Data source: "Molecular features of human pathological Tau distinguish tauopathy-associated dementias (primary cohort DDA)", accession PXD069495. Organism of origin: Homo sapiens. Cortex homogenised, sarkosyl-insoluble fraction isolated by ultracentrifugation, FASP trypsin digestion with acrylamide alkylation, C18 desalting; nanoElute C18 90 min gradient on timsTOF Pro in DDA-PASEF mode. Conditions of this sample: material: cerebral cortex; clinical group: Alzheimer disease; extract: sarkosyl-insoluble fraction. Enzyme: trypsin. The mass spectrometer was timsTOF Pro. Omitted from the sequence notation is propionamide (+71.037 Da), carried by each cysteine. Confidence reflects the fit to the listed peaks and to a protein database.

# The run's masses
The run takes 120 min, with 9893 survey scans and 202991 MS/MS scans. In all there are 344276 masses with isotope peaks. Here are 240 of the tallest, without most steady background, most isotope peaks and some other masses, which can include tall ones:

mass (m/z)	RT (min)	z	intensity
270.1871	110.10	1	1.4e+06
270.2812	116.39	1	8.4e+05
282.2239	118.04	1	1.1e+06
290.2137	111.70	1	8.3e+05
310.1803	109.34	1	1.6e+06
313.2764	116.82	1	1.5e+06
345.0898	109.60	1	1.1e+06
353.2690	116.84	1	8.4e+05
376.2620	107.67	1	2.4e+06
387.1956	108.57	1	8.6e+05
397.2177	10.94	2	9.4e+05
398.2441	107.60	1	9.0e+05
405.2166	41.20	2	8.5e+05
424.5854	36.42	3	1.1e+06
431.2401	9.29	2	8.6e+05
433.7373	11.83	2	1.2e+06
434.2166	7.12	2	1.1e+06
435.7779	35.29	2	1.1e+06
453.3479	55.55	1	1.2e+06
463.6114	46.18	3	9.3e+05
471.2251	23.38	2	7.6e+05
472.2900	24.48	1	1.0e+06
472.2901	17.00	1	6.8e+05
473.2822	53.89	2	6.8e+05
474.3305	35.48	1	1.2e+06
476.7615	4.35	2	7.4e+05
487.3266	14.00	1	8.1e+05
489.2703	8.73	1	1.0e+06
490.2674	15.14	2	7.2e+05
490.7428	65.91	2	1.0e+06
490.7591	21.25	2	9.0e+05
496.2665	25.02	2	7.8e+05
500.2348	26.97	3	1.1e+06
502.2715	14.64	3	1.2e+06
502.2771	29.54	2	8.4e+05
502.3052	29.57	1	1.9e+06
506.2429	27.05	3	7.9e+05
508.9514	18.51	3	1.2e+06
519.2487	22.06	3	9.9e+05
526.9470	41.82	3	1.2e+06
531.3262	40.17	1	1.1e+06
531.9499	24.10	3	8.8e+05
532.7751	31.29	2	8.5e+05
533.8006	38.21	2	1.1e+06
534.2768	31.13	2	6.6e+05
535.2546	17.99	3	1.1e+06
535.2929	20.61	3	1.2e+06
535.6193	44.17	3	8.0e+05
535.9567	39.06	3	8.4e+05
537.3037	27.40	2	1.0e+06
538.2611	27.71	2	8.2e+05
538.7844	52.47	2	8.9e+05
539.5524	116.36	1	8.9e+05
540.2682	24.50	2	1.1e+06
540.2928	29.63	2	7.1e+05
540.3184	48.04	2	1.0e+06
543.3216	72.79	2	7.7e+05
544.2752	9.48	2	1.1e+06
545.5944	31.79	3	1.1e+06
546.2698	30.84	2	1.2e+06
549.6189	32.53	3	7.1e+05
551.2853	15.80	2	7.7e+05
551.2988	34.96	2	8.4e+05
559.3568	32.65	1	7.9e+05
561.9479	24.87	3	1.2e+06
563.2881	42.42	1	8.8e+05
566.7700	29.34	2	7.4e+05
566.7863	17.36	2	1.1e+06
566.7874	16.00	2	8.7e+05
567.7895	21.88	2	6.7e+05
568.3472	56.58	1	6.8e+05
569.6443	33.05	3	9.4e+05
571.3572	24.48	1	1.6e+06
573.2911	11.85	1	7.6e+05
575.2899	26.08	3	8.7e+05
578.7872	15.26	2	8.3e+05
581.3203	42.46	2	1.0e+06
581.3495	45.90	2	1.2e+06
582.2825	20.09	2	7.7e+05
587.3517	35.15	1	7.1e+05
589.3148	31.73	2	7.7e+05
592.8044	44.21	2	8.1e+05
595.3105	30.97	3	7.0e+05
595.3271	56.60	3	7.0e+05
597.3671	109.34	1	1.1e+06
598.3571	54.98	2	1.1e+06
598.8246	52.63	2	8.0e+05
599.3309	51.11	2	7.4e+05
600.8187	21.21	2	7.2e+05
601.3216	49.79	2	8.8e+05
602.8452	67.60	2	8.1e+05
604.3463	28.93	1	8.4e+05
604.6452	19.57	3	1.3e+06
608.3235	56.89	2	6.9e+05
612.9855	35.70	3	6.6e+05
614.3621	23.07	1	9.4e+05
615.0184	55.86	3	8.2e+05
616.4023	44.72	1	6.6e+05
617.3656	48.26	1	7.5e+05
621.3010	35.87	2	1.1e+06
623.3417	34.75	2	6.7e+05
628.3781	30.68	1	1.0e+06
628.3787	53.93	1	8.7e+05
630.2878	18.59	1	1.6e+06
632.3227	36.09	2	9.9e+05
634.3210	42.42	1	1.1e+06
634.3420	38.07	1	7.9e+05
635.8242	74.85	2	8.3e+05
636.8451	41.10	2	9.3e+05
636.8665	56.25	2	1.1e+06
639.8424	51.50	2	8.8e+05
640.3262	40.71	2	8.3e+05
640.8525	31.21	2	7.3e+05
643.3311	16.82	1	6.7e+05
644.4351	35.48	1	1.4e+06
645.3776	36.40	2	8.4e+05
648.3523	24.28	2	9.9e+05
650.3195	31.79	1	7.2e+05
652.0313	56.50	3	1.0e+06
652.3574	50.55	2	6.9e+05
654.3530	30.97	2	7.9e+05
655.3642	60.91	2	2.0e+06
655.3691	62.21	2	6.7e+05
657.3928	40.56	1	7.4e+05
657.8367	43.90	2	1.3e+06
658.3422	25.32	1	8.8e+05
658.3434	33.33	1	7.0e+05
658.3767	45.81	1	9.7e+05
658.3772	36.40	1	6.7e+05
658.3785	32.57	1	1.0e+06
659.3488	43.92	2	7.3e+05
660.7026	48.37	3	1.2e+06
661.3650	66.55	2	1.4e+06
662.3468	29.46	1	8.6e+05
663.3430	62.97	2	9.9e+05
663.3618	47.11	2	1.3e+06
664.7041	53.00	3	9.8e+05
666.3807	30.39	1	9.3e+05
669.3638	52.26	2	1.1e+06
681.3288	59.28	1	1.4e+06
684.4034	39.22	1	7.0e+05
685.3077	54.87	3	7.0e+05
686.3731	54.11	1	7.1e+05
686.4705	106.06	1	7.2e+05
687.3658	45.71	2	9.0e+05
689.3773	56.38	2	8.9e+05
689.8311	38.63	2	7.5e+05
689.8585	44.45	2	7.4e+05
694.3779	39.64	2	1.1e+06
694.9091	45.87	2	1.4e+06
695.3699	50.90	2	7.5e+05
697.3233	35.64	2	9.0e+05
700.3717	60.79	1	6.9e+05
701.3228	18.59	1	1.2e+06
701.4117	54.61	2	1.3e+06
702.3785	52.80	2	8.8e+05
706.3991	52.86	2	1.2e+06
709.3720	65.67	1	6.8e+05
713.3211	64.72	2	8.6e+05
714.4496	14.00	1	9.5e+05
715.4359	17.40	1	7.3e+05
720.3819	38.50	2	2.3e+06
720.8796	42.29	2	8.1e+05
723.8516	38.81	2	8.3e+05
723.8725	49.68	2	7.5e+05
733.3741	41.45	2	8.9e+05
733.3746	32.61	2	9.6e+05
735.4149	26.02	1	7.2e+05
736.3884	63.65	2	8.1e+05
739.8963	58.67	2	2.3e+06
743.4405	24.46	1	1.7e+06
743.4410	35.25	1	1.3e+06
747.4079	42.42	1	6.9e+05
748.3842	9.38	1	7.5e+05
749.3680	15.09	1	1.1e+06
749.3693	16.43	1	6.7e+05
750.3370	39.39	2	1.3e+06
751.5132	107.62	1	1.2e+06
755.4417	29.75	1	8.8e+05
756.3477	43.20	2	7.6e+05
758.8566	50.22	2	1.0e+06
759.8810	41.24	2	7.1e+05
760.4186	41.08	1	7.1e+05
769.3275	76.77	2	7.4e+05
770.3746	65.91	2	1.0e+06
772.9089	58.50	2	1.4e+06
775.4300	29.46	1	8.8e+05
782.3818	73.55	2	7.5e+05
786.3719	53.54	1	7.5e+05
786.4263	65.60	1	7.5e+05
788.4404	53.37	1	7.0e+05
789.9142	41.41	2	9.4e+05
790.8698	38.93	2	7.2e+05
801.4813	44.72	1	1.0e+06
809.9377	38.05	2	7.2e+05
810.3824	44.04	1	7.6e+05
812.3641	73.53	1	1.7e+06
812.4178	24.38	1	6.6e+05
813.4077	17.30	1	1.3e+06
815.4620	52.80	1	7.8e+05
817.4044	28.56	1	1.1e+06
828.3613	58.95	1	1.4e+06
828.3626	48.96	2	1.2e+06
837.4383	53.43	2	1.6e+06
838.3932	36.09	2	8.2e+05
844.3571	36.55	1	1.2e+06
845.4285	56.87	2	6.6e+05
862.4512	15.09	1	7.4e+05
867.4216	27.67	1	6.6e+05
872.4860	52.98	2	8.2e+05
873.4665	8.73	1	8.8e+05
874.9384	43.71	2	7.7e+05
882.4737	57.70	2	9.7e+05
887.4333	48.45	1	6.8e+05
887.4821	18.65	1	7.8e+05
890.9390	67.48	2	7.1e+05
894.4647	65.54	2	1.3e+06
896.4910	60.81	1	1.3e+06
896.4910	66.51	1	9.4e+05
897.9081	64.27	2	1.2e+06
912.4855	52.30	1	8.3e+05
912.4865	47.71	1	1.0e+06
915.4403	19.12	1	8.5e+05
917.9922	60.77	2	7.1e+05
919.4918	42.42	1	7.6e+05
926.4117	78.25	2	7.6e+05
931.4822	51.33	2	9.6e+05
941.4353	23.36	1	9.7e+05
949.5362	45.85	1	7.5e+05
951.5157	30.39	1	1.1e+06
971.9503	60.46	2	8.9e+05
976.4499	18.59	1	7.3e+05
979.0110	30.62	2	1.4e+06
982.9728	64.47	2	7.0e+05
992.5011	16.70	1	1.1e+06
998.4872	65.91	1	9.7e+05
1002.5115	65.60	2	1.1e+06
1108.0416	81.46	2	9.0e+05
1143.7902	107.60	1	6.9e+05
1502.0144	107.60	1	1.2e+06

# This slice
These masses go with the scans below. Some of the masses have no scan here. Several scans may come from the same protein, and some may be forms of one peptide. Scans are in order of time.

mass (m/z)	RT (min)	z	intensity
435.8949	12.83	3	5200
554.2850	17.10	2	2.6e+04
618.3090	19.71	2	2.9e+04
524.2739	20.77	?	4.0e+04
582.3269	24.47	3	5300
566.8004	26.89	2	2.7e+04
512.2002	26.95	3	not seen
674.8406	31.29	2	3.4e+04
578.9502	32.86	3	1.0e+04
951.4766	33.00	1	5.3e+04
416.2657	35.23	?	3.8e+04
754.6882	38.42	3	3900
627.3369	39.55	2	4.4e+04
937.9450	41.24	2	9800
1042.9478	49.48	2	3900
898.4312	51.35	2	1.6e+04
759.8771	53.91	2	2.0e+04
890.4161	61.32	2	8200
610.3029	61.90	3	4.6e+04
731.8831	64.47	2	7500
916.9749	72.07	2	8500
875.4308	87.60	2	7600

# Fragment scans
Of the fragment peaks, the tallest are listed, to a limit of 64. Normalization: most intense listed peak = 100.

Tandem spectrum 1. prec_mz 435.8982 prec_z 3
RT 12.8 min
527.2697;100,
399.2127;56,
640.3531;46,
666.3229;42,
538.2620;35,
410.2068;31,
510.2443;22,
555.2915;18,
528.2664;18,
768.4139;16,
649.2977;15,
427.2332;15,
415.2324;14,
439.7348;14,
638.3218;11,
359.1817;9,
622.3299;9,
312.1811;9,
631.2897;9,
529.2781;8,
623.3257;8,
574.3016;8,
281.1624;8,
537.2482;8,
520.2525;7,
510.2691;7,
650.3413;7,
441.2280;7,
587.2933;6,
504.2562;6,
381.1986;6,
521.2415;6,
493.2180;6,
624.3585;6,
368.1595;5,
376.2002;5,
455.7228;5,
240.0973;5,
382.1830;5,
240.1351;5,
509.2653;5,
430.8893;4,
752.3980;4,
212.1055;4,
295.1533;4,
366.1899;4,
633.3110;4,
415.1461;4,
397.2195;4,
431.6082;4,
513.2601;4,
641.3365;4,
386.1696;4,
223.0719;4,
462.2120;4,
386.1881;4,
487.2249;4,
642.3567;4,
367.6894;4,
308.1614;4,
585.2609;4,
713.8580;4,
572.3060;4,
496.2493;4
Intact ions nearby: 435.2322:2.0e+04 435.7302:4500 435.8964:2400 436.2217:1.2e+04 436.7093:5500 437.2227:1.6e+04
Fragment annotation: 312.1811 [y2] | 399.2127 [y3] | 527.2697 [y4] | 640.3531 [y5] | 768.4139 [y6] | 504.2562 [y8++] | 410.2068 [b4] | 538.2620 [b5] | 666.3229 [b6] | 295.1533 [y2-NH3] | 381.1986 [y3-H2O] | 382.1830 [y3-NH3] | 509.2653 [y4-H2O] | 510.2443 [y4-NH3] | 623.3257 [y5-NH3] | 376.2002 [y6-NH3++] | 439.7348 [y7-H2O++] | 281.1624 [b3-H2O] | 520.2525 [b5-H2O] | 521.2415 [b5-NH3] | 649.2977 [b6-NH3] | 510.2691 [a5] | 212.1055 [internal E[Dehydrated]Q-CO] | 240.0973 [internal E[Dehydrated]Q] | 368.1595 [internal E[Dehydrated]QQ]
Top candidate: QAVE[Dehydrated]QQIQSHR - moderate, 65%
From: Kinesin-1 heavy chain (KIF5B, P33176), if the peptide is right

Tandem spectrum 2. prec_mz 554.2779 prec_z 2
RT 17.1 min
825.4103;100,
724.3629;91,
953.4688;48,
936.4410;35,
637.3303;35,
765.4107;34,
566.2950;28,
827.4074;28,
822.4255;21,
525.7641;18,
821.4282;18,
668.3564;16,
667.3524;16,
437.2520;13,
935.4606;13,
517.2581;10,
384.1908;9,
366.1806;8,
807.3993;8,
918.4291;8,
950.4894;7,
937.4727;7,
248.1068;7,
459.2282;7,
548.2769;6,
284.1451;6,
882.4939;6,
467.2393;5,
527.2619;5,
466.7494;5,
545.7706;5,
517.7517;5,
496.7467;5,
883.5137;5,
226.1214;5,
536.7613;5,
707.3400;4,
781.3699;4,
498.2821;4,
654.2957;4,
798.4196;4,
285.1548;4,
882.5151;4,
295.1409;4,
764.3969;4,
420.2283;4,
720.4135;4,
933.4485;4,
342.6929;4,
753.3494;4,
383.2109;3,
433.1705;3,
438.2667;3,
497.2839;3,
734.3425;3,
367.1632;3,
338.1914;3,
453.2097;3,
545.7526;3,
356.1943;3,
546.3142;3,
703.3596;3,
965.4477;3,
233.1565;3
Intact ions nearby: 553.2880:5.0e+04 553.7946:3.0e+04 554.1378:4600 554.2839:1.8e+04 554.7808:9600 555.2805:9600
Fragment annotation: 437.2520 [y3] | 566.2950 [y4] | 637.3303 [y5] | 724.3629 [y6] | 825.4103 [y7] | 953.4688 [y8] | 525.7641 [y9++] | 384.1908 [b4] | 420.2283 [y3-NH3] | 707.3400 [y6-NH3] | 807.3993 [y7-H2O] | 935.4606 [y8-H2O] | 936.4410 [y8-NH3] | 366.1806 [b4-H2O] | 367.1632 [b4-NH3] | 453.2097 [b5-H2O] | 356.1943 [a4]
Top candidate: GPQTSAEVYR - very high, 99%
From: Glycerol-3-phosphate dehydrogenase 1-like protein (GPD1L, Q8N335)

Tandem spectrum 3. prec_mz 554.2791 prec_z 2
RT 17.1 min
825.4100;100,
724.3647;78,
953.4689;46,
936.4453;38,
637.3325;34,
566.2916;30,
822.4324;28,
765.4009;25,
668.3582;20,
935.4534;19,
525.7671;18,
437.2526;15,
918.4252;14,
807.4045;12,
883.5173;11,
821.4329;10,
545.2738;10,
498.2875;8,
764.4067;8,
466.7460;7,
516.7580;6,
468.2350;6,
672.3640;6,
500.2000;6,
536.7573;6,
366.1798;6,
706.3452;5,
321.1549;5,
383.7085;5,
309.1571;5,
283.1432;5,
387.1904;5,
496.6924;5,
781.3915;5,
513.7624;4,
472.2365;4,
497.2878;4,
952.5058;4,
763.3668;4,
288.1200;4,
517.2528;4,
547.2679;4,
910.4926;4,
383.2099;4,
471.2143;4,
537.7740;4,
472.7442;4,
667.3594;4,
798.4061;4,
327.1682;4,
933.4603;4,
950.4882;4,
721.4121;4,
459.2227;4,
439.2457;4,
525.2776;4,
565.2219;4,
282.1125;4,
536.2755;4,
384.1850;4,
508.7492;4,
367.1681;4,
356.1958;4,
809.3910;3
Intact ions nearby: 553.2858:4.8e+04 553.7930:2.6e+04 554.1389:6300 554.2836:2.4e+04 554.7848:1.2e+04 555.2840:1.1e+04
Same precursor as scan 2 and at about the same time. Shared peaks include scan 2's b4, y3, y4, y5, y6, y7, y8 and y9++.
Fragment annotation: 437.2526 [y3] | 566.2916 [y4] | 637.3325 [y5] | 724.3647 [y6] | 825.4100 [y7] | 953.4689 [y8] | 525.7671 [y9++] | 283.1432 [b3] | 384.1850 [b4] | 471.2143 [b5] | 321.1549 [y2-NH3] | 706.3452 [y6-H2O] | 807.4045 [y7-H2O] | 935.4534 [y8-H2O] | 936.4453 [y8-NH3] | 468.2350 [y8-H2O++] | 516.7580 [y9-H2O++] | 517.2528 [y9-NH3++] | 366.1798 [b4-H2O] | 367.1681 [b4-NH3] | 356.1958 [a4] | 545.2738 [precursor-H2O++] | 288.1200 [internal SAE] | 309.1571 [internal PQT-H2O] | 327.1682 [internal PQT] | 387.1904 [internal SAEV]
Top candidate: GPQTSAEVYR - very high, 99%
From: Glycerol-3-phosphate dehydrogenase 1-like protein (GPD1L, Q8N335)

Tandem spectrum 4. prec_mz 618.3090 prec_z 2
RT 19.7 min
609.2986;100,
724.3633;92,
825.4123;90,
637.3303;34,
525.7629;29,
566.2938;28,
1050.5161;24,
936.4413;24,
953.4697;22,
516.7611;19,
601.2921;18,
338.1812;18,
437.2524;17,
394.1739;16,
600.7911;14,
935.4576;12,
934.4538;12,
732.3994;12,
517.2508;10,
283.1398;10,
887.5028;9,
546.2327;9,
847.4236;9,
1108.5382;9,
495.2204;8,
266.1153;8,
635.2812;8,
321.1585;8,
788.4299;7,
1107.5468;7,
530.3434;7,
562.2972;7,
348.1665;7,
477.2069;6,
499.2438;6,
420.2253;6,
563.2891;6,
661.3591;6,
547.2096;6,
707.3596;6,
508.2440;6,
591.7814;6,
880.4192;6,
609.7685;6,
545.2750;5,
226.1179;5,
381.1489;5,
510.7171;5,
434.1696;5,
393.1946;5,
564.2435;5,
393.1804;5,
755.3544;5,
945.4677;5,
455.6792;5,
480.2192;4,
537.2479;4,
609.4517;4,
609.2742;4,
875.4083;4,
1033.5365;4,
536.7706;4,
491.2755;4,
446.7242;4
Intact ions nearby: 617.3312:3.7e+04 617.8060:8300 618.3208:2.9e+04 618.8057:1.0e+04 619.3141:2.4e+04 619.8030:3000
Relative to scan 3, this peptide measures about 128.06 Da heavier. Shared peaks include that scan's y3, y4, y5, y6, y7, y8 and y9++.
Fragment annotation: 338.1812 [y2] | 437.2524 [y3] | 566.2938 [y4] | 637.3303 [y5] | 724.3633 [y6] | 825.4123 [y7] | 953.4697 [y8] | 1050.5161 [y9] | 525.7629 [y9++] | 1107.5468 [y10] | 283.1398 [b3] | 321.1585 [y2-NH3] | 420.2253 [y3-NH3] | 935.4576 [y8-H2O] | 936.4413 [y8-NH3] | 516.7611 [y9-H2O++] | 517.2508 [y9-NH3++] | 545.2750 [y10-H2O++] | 266.1153 [b3-NH3] | 394.1739 [b4-NH3] | 495.2204 [b5-NH3] | 880.4192 [b9-H2O] | 609.2986 [precursor-H2O++] | 226.1179 [internal PQ]
Top candidate: QGPQTSAEVYR - very high, 99%
From: Glycerol-3-phosphate dehydrogenase 1-like protein (GPD1L, Q8N335)

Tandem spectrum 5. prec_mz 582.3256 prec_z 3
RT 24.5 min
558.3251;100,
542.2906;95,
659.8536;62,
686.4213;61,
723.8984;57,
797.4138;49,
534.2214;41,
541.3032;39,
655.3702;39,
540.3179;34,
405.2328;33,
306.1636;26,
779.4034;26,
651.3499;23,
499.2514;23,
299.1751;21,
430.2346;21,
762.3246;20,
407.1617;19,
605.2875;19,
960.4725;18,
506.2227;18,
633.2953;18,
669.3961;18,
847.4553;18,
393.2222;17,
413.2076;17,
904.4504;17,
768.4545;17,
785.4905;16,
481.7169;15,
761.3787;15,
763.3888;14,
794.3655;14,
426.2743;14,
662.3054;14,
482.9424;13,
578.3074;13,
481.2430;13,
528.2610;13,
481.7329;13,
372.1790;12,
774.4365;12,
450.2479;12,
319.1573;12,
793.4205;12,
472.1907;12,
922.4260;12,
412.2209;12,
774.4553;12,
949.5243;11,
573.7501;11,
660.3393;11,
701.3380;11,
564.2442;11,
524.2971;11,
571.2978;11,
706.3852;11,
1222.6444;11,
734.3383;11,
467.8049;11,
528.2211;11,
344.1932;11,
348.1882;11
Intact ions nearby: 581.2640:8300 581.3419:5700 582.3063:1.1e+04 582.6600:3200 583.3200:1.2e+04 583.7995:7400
Fragment annotation: 348.1882 [y3] | 558.3251 [y5] | 686.4213 [y6] | 785.4905 [y7] | 659.8536 [y12++] | 723.8984 [y13++] | 299.1751 [b3] | 797.4138 [b8] | 960.4725 [b9] | 540.3179 [y5-H2O] | 541.3032 [y5-NH3] | 669.3961 [y6-NH3] | 768.4545 [y7-NH3] | 651.3499 [y12-NH3++] | 779.4034 [b8-H2O] | 412.2209 [internal PLSN] | 426.2743 [internal KPLS] | 534.2214 [internal PDGTY]
Top candidate: AQVKPDGTYVKPLSNK - high, 90%
From: Peroxisomal acyl-coenzyme A oxidase 1 (ACOX1, Q15067)

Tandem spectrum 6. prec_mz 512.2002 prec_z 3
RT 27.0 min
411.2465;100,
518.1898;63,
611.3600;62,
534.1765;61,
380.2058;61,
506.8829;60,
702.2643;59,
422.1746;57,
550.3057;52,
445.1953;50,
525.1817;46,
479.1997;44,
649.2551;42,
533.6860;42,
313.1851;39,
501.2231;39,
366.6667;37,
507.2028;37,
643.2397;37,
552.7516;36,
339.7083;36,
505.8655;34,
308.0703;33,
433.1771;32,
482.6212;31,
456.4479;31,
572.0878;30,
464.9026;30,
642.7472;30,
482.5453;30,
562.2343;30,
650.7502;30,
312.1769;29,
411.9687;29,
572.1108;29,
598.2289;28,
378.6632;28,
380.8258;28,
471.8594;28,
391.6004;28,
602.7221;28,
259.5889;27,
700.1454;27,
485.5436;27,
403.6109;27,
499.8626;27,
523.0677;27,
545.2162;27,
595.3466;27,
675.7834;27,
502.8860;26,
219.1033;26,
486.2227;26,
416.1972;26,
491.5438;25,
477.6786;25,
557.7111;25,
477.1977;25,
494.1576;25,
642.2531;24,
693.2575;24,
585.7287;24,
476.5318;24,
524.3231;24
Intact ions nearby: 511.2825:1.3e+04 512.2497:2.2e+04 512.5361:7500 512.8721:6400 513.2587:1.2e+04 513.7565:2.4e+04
Fragment annotation: 643.2397 [b7-H2O]
Top candidate: QEDSGGSSSNSSSSSE isolated at M+3 - low, 60%
From: Multiple epidermal growth factor-like domains protein 10 (MEGF10, Q96KG7), if the peptide is right

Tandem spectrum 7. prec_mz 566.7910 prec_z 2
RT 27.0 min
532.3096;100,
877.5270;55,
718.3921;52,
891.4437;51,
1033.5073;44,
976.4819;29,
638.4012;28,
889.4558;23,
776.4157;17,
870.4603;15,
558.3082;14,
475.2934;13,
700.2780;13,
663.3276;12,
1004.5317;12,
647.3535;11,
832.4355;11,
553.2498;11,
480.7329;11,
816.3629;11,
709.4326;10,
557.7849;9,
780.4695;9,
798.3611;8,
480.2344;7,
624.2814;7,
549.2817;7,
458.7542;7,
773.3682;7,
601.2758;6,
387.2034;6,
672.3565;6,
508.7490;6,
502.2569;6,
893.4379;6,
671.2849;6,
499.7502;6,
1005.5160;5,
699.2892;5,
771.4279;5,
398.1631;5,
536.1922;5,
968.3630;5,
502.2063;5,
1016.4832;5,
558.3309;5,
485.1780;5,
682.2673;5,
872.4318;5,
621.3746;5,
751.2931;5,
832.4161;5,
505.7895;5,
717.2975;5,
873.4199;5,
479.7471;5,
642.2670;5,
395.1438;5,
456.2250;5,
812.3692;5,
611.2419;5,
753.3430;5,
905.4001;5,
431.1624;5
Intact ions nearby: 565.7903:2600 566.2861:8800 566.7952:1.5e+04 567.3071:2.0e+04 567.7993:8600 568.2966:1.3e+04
Fragment annotation: 475.2934 [y5] | 532.3096 [y6] | 718.3921 [y7] | 832.4355 [y8] | 889.4558 [y9] | 976.4819 [y10] | 1033.5073 [y11] | 601.2758 [b6] | 816.3629 [b9] | 872.4318 [y9-NH3] | 479.7471 [y10-H2O++] | 480.2344 [y10-NH3++] | 1016.4832 [y11-NH3] | 508.7490 [y11-NH3++] | 398.1631 [b5-NH3] | 798.3611 [b9-H2O] | 557.7849 [precursor-H2O++]
Top candidate: VGSGNWGSAVAK - very high, 99%
From: Glycerol-3-phosphate dehydrogenase 1-like protein (GPD1L, Q8N335)

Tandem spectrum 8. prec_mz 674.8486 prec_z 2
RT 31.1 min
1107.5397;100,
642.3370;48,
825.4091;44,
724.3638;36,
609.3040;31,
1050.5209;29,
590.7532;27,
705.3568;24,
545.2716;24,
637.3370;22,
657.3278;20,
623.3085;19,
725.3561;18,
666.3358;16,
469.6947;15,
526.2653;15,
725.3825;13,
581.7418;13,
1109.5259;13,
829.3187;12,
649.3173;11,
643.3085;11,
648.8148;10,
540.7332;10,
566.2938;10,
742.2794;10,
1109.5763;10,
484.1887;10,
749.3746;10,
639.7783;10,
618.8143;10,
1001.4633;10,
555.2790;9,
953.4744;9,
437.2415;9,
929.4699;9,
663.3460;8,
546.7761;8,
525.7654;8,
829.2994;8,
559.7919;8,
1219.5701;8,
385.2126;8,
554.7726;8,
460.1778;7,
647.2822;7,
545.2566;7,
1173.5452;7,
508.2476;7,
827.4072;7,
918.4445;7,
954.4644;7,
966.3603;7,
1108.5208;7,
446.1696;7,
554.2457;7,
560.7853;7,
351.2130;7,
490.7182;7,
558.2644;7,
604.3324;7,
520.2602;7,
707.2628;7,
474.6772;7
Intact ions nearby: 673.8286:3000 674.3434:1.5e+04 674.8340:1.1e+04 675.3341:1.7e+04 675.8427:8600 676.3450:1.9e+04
Compared with scan 4, the neutral mass is about 113.08 Da heavier. Recurring here: scan 4's y4, y5, y6, y7, y8, y9, y9++ and y10.
Fragment annotation: 566.2938 [y4] | 637.3370 [y5] | 724.3638 [y6] | 825.4091 [y7] | 953.4744 [y8] | 1050.5209 [y9] | 525.7654 [y9++] | 1107.5397 [y10] | 545.2716 [y10-H2O++] | 609.3040 [y11-H2O++] | 666.3358 [precursor-NH3++]
Top candidate: LQGPQTSAEVYR - very high, 99%
From: Glycerol-3-phosphate dehydrogenase 1-like protein (GPD1L, Q8N335)

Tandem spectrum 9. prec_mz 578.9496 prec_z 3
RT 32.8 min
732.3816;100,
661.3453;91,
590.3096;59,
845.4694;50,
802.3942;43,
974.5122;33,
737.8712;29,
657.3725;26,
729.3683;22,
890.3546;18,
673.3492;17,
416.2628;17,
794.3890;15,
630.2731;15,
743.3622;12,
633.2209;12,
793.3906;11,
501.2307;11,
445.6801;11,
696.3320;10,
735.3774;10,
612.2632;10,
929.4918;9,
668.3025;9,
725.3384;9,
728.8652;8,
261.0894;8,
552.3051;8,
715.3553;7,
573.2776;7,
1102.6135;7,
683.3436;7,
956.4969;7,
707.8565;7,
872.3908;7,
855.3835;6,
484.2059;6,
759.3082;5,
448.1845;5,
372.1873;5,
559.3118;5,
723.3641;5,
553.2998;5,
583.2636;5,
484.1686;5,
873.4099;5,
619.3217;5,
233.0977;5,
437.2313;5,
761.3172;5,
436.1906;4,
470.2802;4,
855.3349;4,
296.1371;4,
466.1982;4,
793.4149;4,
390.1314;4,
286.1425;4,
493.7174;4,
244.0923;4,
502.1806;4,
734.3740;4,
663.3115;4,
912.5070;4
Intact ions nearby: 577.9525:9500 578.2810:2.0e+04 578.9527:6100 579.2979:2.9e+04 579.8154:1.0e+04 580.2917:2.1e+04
Fragment annotation: 416.2628 [y3] | 590.3096 [y4] | 661.3453 [y5] | 732.3816 [y6] | 845.4694 [y7] | 974.5122 [y8] | 1102.6135 [y9] | 673.3492 [y11++] | 737.8712 [y12++] | 802.3942 [y13++] | 261.0894 [b2] | 390.1314 [b3] | 633.2209 [b5] | 761.3172 [b6] | 890.3546 [b7] | 445.6801 [b7++] | 715.3553 [y6-NH3] | 956.4969 [y8-H2O] | 728.8652 [y12-H2O++] | 793.3906 [y13-H2O++] | 493.7174 [b8-NH3++] | 233.0977 [a2] | 244.0923 [internal EN] | 372.1873 [internal NEK] | 501.2307 [internal ENEK] | 502.1806 [internal EENE]
Top candidate: MEENEKELAACQLR - very high, 99%
From: Kinesin-1 heavy chain (KIF5B, P33176)

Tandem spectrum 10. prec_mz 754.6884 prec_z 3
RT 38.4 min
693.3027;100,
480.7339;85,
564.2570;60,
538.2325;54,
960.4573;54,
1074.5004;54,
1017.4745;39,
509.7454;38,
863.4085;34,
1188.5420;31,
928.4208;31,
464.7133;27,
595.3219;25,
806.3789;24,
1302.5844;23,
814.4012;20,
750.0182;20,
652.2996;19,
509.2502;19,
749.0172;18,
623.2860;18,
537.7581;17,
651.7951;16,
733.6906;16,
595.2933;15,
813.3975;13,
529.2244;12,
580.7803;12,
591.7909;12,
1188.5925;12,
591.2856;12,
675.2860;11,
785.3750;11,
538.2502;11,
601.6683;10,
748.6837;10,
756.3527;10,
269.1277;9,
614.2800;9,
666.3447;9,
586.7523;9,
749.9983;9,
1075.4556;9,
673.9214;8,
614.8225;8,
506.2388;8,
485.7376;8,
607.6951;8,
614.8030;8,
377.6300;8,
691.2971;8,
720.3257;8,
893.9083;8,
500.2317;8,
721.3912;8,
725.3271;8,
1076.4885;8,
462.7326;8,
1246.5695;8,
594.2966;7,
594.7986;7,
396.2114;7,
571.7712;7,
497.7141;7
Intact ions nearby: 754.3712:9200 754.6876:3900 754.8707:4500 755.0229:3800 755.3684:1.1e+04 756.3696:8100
Fragment annotation: 564.2570 [y4] | 693.3027 [y5] | 806.3789 [y6] | 863.4085 [y7] | 960.4573 [y8] | 480.7339 [y8++] | 1017.4745 [y9] | 1074.5004 [y10] | 537.7581 [y10++] | 594.2966 [y11++] | 725.3271 [y13++] | 595.3219 [b6] | 813.3975 [b8] | 928.4208 [b9] | 464.7133 [b9++] | 1075.4556 [b10] | 538.2325 [b10++] | 1188.5420 [b11] | 623.2860 [b12++] | 1302.5844 [b13] | 651.7951 [b13++] | 785.3750 [b16++] | 675.2860 [y5-H2O] | 529.2244 [b10-H2O++] | 614.2800 [b12-H2O++] | 748.6837 [precursor-H2O+++] | 594.7986 [y11++ 13C] | 652.2996 [b13++ 13C] | 749.0172 [precursor-H2O+++ 13C]
Top candidate: TAIHTAAM[Oxidation]DM[Oxidation]LGGPGIESQCR - very high, 99%
From: Hydroxysteroid dehydrogenase-like protein 2 (HSDL2, Q6YN16)

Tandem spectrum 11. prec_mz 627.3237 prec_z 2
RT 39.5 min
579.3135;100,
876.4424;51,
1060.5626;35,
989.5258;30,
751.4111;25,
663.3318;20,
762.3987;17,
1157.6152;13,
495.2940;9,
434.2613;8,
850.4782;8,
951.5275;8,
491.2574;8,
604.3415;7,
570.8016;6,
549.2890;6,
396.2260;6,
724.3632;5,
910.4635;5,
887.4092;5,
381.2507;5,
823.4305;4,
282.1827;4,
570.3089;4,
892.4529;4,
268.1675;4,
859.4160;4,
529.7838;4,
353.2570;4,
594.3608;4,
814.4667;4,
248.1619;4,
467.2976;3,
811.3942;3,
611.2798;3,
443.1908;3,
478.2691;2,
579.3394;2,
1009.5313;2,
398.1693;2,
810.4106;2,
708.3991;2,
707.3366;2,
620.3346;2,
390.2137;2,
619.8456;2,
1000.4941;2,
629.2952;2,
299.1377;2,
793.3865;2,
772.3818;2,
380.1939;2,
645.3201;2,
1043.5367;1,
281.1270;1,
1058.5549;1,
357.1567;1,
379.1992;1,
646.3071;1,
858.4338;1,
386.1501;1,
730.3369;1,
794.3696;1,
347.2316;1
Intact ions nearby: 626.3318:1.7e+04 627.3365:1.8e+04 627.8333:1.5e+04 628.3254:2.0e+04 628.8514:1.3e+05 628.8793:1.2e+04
Fragment annotation: 390.2137 [y4] | 491.2574 [y5] | 604.3415 [y6] | 751.4111 [y7] | 850.4782 [y8] | 951.5275 [y9] | 386.1501 [b4-H2O]
Top candidate: AGCTVFITGASR - high, 90%
From: Hydroxysteroid dehydrogenase-like protein 2 (HSDL2, Q6YN16)

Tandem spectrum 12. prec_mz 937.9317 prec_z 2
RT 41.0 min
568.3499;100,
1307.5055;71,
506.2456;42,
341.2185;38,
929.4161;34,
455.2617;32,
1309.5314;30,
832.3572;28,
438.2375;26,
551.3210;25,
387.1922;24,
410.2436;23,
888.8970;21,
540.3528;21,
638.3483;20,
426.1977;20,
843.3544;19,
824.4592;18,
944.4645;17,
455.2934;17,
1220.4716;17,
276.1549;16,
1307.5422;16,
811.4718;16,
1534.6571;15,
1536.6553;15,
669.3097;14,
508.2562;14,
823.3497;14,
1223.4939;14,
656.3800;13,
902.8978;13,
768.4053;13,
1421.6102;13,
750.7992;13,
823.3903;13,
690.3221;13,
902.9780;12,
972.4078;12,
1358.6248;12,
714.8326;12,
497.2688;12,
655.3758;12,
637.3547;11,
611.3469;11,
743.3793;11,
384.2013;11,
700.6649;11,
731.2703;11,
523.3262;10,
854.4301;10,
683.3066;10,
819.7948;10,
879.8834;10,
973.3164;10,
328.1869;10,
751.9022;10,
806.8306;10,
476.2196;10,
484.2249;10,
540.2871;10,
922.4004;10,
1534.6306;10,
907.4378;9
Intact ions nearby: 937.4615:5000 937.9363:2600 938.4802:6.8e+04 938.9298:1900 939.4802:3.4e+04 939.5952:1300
Fragment annotation: 276.1549 [y2] | 506.2456 [y4] | 669.3097 [y5] | 843.3544 [y6] | 972.4078 [y7] | 1220.4716 [y9] | 1307.5055 [y10] | 1534.6306 [y12] | 341.2185 [b3] | 455.2617 [b4] | 568.3499 [b5] | 655.3758 [b6] | 387.1922 [y3-H2O] | 879.8834 [y14-NH3++] | 438.2375 [b4-NH3] | 551.3210 [b5-NH3] | 638.3483 [b6-NH3] | 540.3528 [a5] | 929.4161 [precursor-NH3++]
Top candidate: VLQNLSTM[Oxidation]ECYTEEK - very high, 99%
From: Kinesin-like protein KIF21B (KIF21B, O75037)

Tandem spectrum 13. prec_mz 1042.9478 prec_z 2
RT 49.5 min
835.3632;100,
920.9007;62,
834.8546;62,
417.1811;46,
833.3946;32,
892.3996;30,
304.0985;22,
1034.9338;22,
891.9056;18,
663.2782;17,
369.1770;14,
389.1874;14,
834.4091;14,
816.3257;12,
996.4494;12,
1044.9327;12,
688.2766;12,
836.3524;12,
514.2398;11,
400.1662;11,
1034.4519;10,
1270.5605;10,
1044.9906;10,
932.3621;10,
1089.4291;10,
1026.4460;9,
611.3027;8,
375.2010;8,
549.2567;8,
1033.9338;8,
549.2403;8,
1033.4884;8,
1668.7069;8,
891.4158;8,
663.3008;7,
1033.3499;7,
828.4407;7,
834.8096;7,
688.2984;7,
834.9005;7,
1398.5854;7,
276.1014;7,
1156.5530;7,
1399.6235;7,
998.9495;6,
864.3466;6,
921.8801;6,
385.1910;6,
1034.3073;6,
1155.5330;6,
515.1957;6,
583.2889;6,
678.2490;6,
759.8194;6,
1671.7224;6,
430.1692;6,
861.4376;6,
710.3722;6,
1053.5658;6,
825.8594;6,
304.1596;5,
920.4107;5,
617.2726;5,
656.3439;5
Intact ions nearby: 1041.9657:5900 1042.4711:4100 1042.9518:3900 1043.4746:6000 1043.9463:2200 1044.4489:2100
Fragment annotation: 304.1596 [y2] | 375.2010 [y3] | 549.2403 [y4] | 663.2782 [y5] | 833.3946 [y7] | 996.4494 [y8] | 549.2567 [y9++] | 1668.7069 [y14] | 834.8546 [y14++] | 891.4158 [y15++] | 304.0985 [b2] | 417.1811 [b3] | 514.2398 [b4] | 688.2766 [b5] | 816.3257 [b6] | 1089.4291 [b9] | 825.8594 [y14-H2O++] | 276.1014 [a2] | 389.1874 [a3] | 1033.9338 [precursor-H2O++] | 1034.4519 [precursor-NH3++] | 385.1910 [internal LPC] | 400.1662 [internal PCQ] | 835.3632 [y14++ 13C]
Top candidate: CELPCQDGTYGLNCAER - very high, 99%
From: Multiple epidermal growth factor-like domains protein 10 (MEGF10, Q96KG7)

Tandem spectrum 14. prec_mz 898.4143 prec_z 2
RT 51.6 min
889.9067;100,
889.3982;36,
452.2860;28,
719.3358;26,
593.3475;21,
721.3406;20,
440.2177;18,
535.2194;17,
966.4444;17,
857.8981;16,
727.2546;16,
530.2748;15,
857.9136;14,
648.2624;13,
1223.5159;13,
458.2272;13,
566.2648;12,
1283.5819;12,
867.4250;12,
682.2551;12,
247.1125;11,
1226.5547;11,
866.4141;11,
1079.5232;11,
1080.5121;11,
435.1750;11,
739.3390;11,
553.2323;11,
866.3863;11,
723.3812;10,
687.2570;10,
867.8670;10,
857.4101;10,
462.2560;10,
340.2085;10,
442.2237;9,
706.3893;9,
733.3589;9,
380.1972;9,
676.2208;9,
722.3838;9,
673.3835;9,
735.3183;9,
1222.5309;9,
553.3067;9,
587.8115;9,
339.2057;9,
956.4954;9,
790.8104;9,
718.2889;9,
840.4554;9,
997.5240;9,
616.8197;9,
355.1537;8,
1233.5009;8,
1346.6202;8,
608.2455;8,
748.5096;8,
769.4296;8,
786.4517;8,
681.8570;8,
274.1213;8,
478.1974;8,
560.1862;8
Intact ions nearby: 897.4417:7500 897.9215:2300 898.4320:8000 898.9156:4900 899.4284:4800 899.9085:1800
Fragment annotation: 593.3475 [y5] | 722.3838 [y6] | 966.4444 [y8] | 1079.5232 [y9] | 1226.5547 [y10] | 1283.5819 [y11] | 721.3406 [y13++] | 355.1537 [b3] | 553.2323 [b6-NH3] | 889.3982 [precursor-H2O++] | 889.9067 [precursor-NH3++]
Top candidate: QPEGTGM[Oxidation]IDEEFTVAR - high, 90%
From: Kinesin-1 heavy chain (KIF5B, P33176)

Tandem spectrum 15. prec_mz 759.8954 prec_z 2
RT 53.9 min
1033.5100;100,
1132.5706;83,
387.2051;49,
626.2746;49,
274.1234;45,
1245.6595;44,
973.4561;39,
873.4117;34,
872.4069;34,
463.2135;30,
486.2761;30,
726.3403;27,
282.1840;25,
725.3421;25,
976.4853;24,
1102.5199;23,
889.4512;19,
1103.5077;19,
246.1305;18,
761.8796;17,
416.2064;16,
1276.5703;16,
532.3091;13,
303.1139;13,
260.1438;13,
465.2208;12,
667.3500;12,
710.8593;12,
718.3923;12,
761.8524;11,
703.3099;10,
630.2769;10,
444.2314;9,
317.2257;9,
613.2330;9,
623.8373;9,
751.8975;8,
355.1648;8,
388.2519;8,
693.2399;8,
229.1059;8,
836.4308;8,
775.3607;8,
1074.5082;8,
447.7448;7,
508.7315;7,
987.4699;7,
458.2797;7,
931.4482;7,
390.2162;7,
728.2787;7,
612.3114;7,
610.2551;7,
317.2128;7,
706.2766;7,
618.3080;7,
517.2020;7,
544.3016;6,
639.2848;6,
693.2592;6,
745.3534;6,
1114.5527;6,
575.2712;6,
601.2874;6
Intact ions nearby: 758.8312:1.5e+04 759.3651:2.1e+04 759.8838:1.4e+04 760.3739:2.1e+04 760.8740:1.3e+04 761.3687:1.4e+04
Against scan 7, the neutral mass is about 386.21 Da heavier. Shared peaks include scan 7's y6, y7, y9, y10 and y11. Moved by the same mass: scan 7's b6 to 987.4699 (b9 here).
Fragment annotation: 317.2128 [y3] | 388.2519 [y4] | 532.3091 [y6] | 718.3923 [y7] | 889.4512 [y9] | 976.4853 [y10] | 1033.5100 [y11] | 1132.5706 [y12] | 1245.6595 [y13] | 274.1234 [b2] | 387.2051 [b3] | 486.2761 [b4] | 987.4699 [b9] | 1114.5527 [y12-H2O] | 612.3114 [b6-H2O] | 246.1305 [a2] | 458.2797 [a4]
Top candidate: VCIVGSGNWGSAVAK - very high, 99%
From: Glycerol-3-phosphate dehydrogenase 1-like protein (GPD1L, Q8N335)

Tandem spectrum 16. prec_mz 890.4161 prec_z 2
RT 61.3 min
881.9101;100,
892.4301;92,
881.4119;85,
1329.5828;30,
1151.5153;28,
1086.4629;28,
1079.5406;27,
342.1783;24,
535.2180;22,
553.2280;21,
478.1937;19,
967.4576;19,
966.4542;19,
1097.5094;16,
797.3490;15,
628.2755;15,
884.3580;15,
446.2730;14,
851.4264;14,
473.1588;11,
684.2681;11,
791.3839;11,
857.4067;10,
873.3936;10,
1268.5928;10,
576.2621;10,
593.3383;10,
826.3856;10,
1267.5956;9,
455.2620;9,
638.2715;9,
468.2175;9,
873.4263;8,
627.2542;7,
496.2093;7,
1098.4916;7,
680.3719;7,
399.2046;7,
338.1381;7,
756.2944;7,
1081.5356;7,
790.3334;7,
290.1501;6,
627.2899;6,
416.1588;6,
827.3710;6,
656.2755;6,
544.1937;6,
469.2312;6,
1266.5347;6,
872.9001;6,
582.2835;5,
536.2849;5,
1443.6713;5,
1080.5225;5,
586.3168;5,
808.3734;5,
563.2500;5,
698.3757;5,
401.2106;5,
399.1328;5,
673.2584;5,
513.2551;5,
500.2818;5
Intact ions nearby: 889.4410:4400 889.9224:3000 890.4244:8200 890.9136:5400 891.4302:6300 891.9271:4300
Against scan 14, the neutral mass is about 16.00 Da lighter. The peaks in common include scan 14's y5, y8 and y9. Shifted by that mass: scan 14's y11 to 1267.5956.
Fragment annotation: 446.2730 [y4] | 593.3383 [y5] | 851.4264 [y7] | 966.4542 [y8] | 1079.5406 [y9] | 1267.5956 [y11] | 826.3856 [y15++] | 338.1381 [b3-NH3] | 496.2093 [b5-NH3] | 553.2280 [b6-NH3] | 684.2681 [b7-NH3] | 797.3490 [b8-NH3] | 881.4119 [precursor-H2O++] | 881.9101 [precursor-NH3++] | 967.4576 [y8 13C] | 1268.5928 [y11 13C]
Top candidate: QPEGTGMIDEEFTVAR - high, 90%
From: Kinesin-1 heavy chain (KIF5B, P33176)

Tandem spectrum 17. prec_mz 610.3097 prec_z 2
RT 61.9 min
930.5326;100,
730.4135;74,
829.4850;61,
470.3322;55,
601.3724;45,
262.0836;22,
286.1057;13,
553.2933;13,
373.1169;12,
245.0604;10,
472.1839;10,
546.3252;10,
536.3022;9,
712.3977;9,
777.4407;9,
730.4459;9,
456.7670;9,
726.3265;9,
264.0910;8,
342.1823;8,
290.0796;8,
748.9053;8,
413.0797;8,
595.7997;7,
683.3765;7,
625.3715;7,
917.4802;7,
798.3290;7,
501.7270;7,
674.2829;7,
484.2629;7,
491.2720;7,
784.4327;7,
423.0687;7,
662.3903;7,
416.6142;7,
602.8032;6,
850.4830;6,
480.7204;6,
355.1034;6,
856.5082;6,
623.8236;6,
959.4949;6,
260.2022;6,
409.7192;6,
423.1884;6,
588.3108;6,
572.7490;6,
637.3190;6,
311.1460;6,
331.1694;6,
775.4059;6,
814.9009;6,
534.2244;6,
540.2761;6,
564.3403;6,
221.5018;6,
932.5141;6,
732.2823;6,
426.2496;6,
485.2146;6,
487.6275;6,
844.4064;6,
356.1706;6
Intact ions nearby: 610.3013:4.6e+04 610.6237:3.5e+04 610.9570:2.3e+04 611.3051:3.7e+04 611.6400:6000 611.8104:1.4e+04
Fragment annotation: 470.3322 [y4] | 601.3724 [y5] | 730.4135 [y6] | 829.4850 [y7] | 930.5326 [y8] | 290.0796 [b2] | 712.3977 [y6-H2O] | 456.7670 [y8-H2O++] | 373.1169 [b3-H2O] | 472.1839 [b4-H2O] | 262.0836 [a2] | 342.1823 [internal MPI]
Top candidate: DCTVEMPILK - very high, 99%
From: C-terminal-binding protein 1 (CTBP1, Q13363) (or a close relative)

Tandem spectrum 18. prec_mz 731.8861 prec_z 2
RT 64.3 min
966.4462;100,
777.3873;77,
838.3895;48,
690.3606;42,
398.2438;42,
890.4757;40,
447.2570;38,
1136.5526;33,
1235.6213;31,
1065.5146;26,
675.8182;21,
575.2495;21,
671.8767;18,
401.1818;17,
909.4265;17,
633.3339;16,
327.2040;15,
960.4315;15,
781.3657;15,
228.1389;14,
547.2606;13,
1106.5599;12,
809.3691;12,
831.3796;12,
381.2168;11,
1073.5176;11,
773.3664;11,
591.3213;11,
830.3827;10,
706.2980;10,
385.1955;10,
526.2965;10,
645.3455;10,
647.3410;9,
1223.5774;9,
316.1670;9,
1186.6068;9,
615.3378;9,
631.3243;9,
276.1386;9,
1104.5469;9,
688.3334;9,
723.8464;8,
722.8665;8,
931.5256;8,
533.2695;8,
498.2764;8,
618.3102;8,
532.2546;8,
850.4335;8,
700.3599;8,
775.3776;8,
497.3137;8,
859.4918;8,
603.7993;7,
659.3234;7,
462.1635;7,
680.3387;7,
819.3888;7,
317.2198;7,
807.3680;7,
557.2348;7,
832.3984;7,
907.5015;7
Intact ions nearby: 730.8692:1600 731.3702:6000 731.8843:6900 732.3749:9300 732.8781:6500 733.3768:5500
Fragment annotation: 781.3657 [y6] | 838.3895 [y7] | 909.4265 [y8] | 966.4462 [y9] | 1065.5146 [y10] | 1136.5526 [y11] | 1235.6213 [y12] | 618.3102 [y12++] | 327.2040 [b3] | 398.2438 [b4] | 497.3137 [b5] | 381.2168 [b4-NH3] | 722.8665 [precursor-H2O++]
Top candidate: NIVAVGAGFCDGLR - very high, 99%
From: Glycerol-3-phosphate dehydrogenase 1-like protein (GPD1L, Q8N335)

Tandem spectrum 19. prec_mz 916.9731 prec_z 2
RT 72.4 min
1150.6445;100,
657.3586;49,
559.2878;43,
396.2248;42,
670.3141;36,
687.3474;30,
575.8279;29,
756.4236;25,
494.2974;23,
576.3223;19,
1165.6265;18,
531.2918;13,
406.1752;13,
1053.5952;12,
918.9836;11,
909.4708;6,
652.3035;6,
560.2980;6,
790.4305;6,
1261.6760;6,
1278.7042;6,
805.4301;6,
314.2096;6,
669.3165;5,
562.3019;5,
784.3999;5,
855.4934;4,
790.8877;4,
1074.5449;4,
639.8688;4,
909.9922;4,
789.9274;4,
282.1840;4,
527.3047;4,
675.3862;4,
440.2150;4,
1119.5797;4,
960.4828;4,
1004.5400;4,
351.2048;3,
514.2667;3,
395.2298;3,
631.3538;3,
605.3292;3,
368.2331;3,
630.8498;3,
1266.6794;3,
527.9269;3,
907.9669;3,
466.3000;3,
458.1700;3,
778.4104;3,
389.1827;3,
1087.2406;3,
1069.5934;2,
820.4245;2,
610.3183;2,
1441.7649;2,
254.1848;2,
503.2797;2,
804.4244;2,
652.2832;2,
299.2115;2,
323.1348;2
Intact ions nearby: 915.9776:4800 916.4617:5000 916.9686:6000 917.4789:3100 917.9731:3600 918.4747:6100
Fragment annotation: 562.3019 [y5] | 675.3862 [y6] | 804.4244 [y7] | 1004.5400 [y9] | 1119.5797 [y10] | 560.2980 [y10++] | 314.2096 [b3] | 907.9669 [precursor-H2O++]
Top candidate: ITVVDDADTVELCGALK - high, 90%
From: Glycerol-3-phosphate dehydrogenase 1-like protein (GPD1L, Q8N335)

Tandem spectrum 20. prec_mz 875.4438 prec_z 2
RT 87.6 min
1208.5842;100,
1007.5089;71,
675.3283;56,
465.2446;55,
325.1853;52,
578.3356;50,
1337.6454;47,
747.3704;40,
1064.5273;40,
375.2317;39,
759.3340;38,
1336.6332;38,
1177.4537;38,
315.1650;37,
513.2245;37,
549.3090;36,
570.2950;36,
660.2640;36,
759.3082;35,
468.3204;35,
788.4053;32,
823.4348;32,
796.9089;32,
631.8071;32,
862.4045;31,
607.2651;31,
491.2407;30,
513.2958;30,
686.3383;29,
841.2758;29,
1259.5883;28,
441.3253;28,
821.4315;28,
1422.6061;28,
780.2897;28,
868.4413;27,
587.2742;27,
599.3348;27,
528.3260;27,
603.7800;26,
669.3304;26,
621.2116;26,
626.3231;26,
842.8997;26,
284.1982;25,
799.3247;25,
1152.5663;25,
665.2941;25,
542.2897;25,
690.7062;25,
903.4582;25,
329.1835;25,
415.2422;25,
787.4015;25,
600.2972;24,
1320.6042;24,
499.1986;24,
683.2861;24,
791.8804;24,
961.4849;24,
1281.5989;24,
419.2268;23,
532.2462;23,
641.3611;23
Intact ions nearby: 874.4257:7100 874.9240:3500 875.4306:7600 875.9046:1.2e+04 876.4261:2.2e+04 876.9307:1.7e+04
Fragment annotation: 465.2446 [y4] | 578.3356 [y5] | 821.4315 [y7] | 1007.5089 [y8] | 1064.5273 [y9] | 1208.5842 [y11] | 1336.6332 [y12] | 315.1650 [b4] | 542.2897 [b6] | 686.3383 [b8] | 747.3704 [y6-NH3] | 787.4015 [y15-H2O++] | 669.3304 [b8-NH3] | 1337.6454 [y12 13C]
Top candidate: ASVGVQGSGWGWLGFNK - very high, 99%
From: Superoxide dismutase [Mn], mitochondrial (SOD2, P04179)

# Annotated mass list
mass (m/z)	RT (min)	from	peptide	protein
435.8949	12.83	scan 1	QAVE[Dehydrated]QQIQSHR (uncertain)	KIF5B, if the peptide is right
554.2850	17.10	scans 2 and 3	GPQTSAEVYR	GPD1L
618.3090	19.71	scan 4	QGPQTSAEVYR	GPD1L
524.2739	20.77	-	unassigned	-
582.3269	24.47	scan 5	AQVKPDGTYVKPLSNK	ACOX1
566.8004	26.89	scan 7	VGSGNWGSAVAK	GPD1L
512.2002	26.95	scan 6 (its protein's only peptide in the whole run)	QEDSGGSSSNSSSSSE isolated at M+3 (uncertain)	MEGF10, if the peptide is right (rests on one peptide)
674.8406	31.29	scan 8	LQGPQTSAEVYR	GPD1L
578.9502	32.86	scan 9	MEENEKELAACQLR	KIF5B
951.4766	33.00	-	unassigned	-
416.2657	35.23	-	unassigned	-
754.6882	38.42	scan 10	TAIHTAAM[Oxidation]DM[Oxidation]LGGPGIESQCR	HSDL2
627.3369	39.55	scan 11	AGCTVFITGASR	HSDL2
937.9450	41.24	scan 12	VLQNLSTM[Oxidation]ECYTEEK	KIF21B
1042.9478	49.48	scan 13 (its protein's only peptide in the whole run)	CELPCQDGTYGLNCAER	MEGF10 (rests on one peptide)
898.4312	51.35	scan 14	QPEGTGM[Oxidation]IDEEFTVAR	KIF5B
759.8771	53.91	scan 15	VCIVGSGNWGSAVAK	GPD1L
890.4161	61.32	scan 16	QPEGTGMIDEEFTVAR	KIF5B
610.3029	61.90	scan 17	DCTVEMPILK	CTBP1 (or a close relative)
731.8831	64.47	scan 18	NIVAVGAGFCDGLR	GPD1L
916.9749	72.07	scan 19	ITVVDDADTVELCGALK	GPD1L
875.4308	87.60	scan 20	ASVGVQGSGWGWLGFNK	SOD2

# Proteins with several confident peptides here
- Scans 2, 3, 4, 7, 8, 15, 18 and 19: 7 peptides of Glycerol-3-phosphate dehydrogenase 1-like protein (GPD1L, Q8N335). These scans cover residues 8-22, 190-220 and 299-310 of its 351 residues.
- Scans 9, 14 and 16: 2 peptides of Kinesin-1 heavy chain (KIF5B, P33176). These scans cover residues 576-591 and 622-635 of its 963 residues. Scan 1 may belong here too.
- Scans 10 and 11: 2 peptides of Hydroxysteroid dehydrogenase-like protein 2 (HSDL2, Q6YN16). These scans cover residues 9-20 and 199-219 of its 418 residues.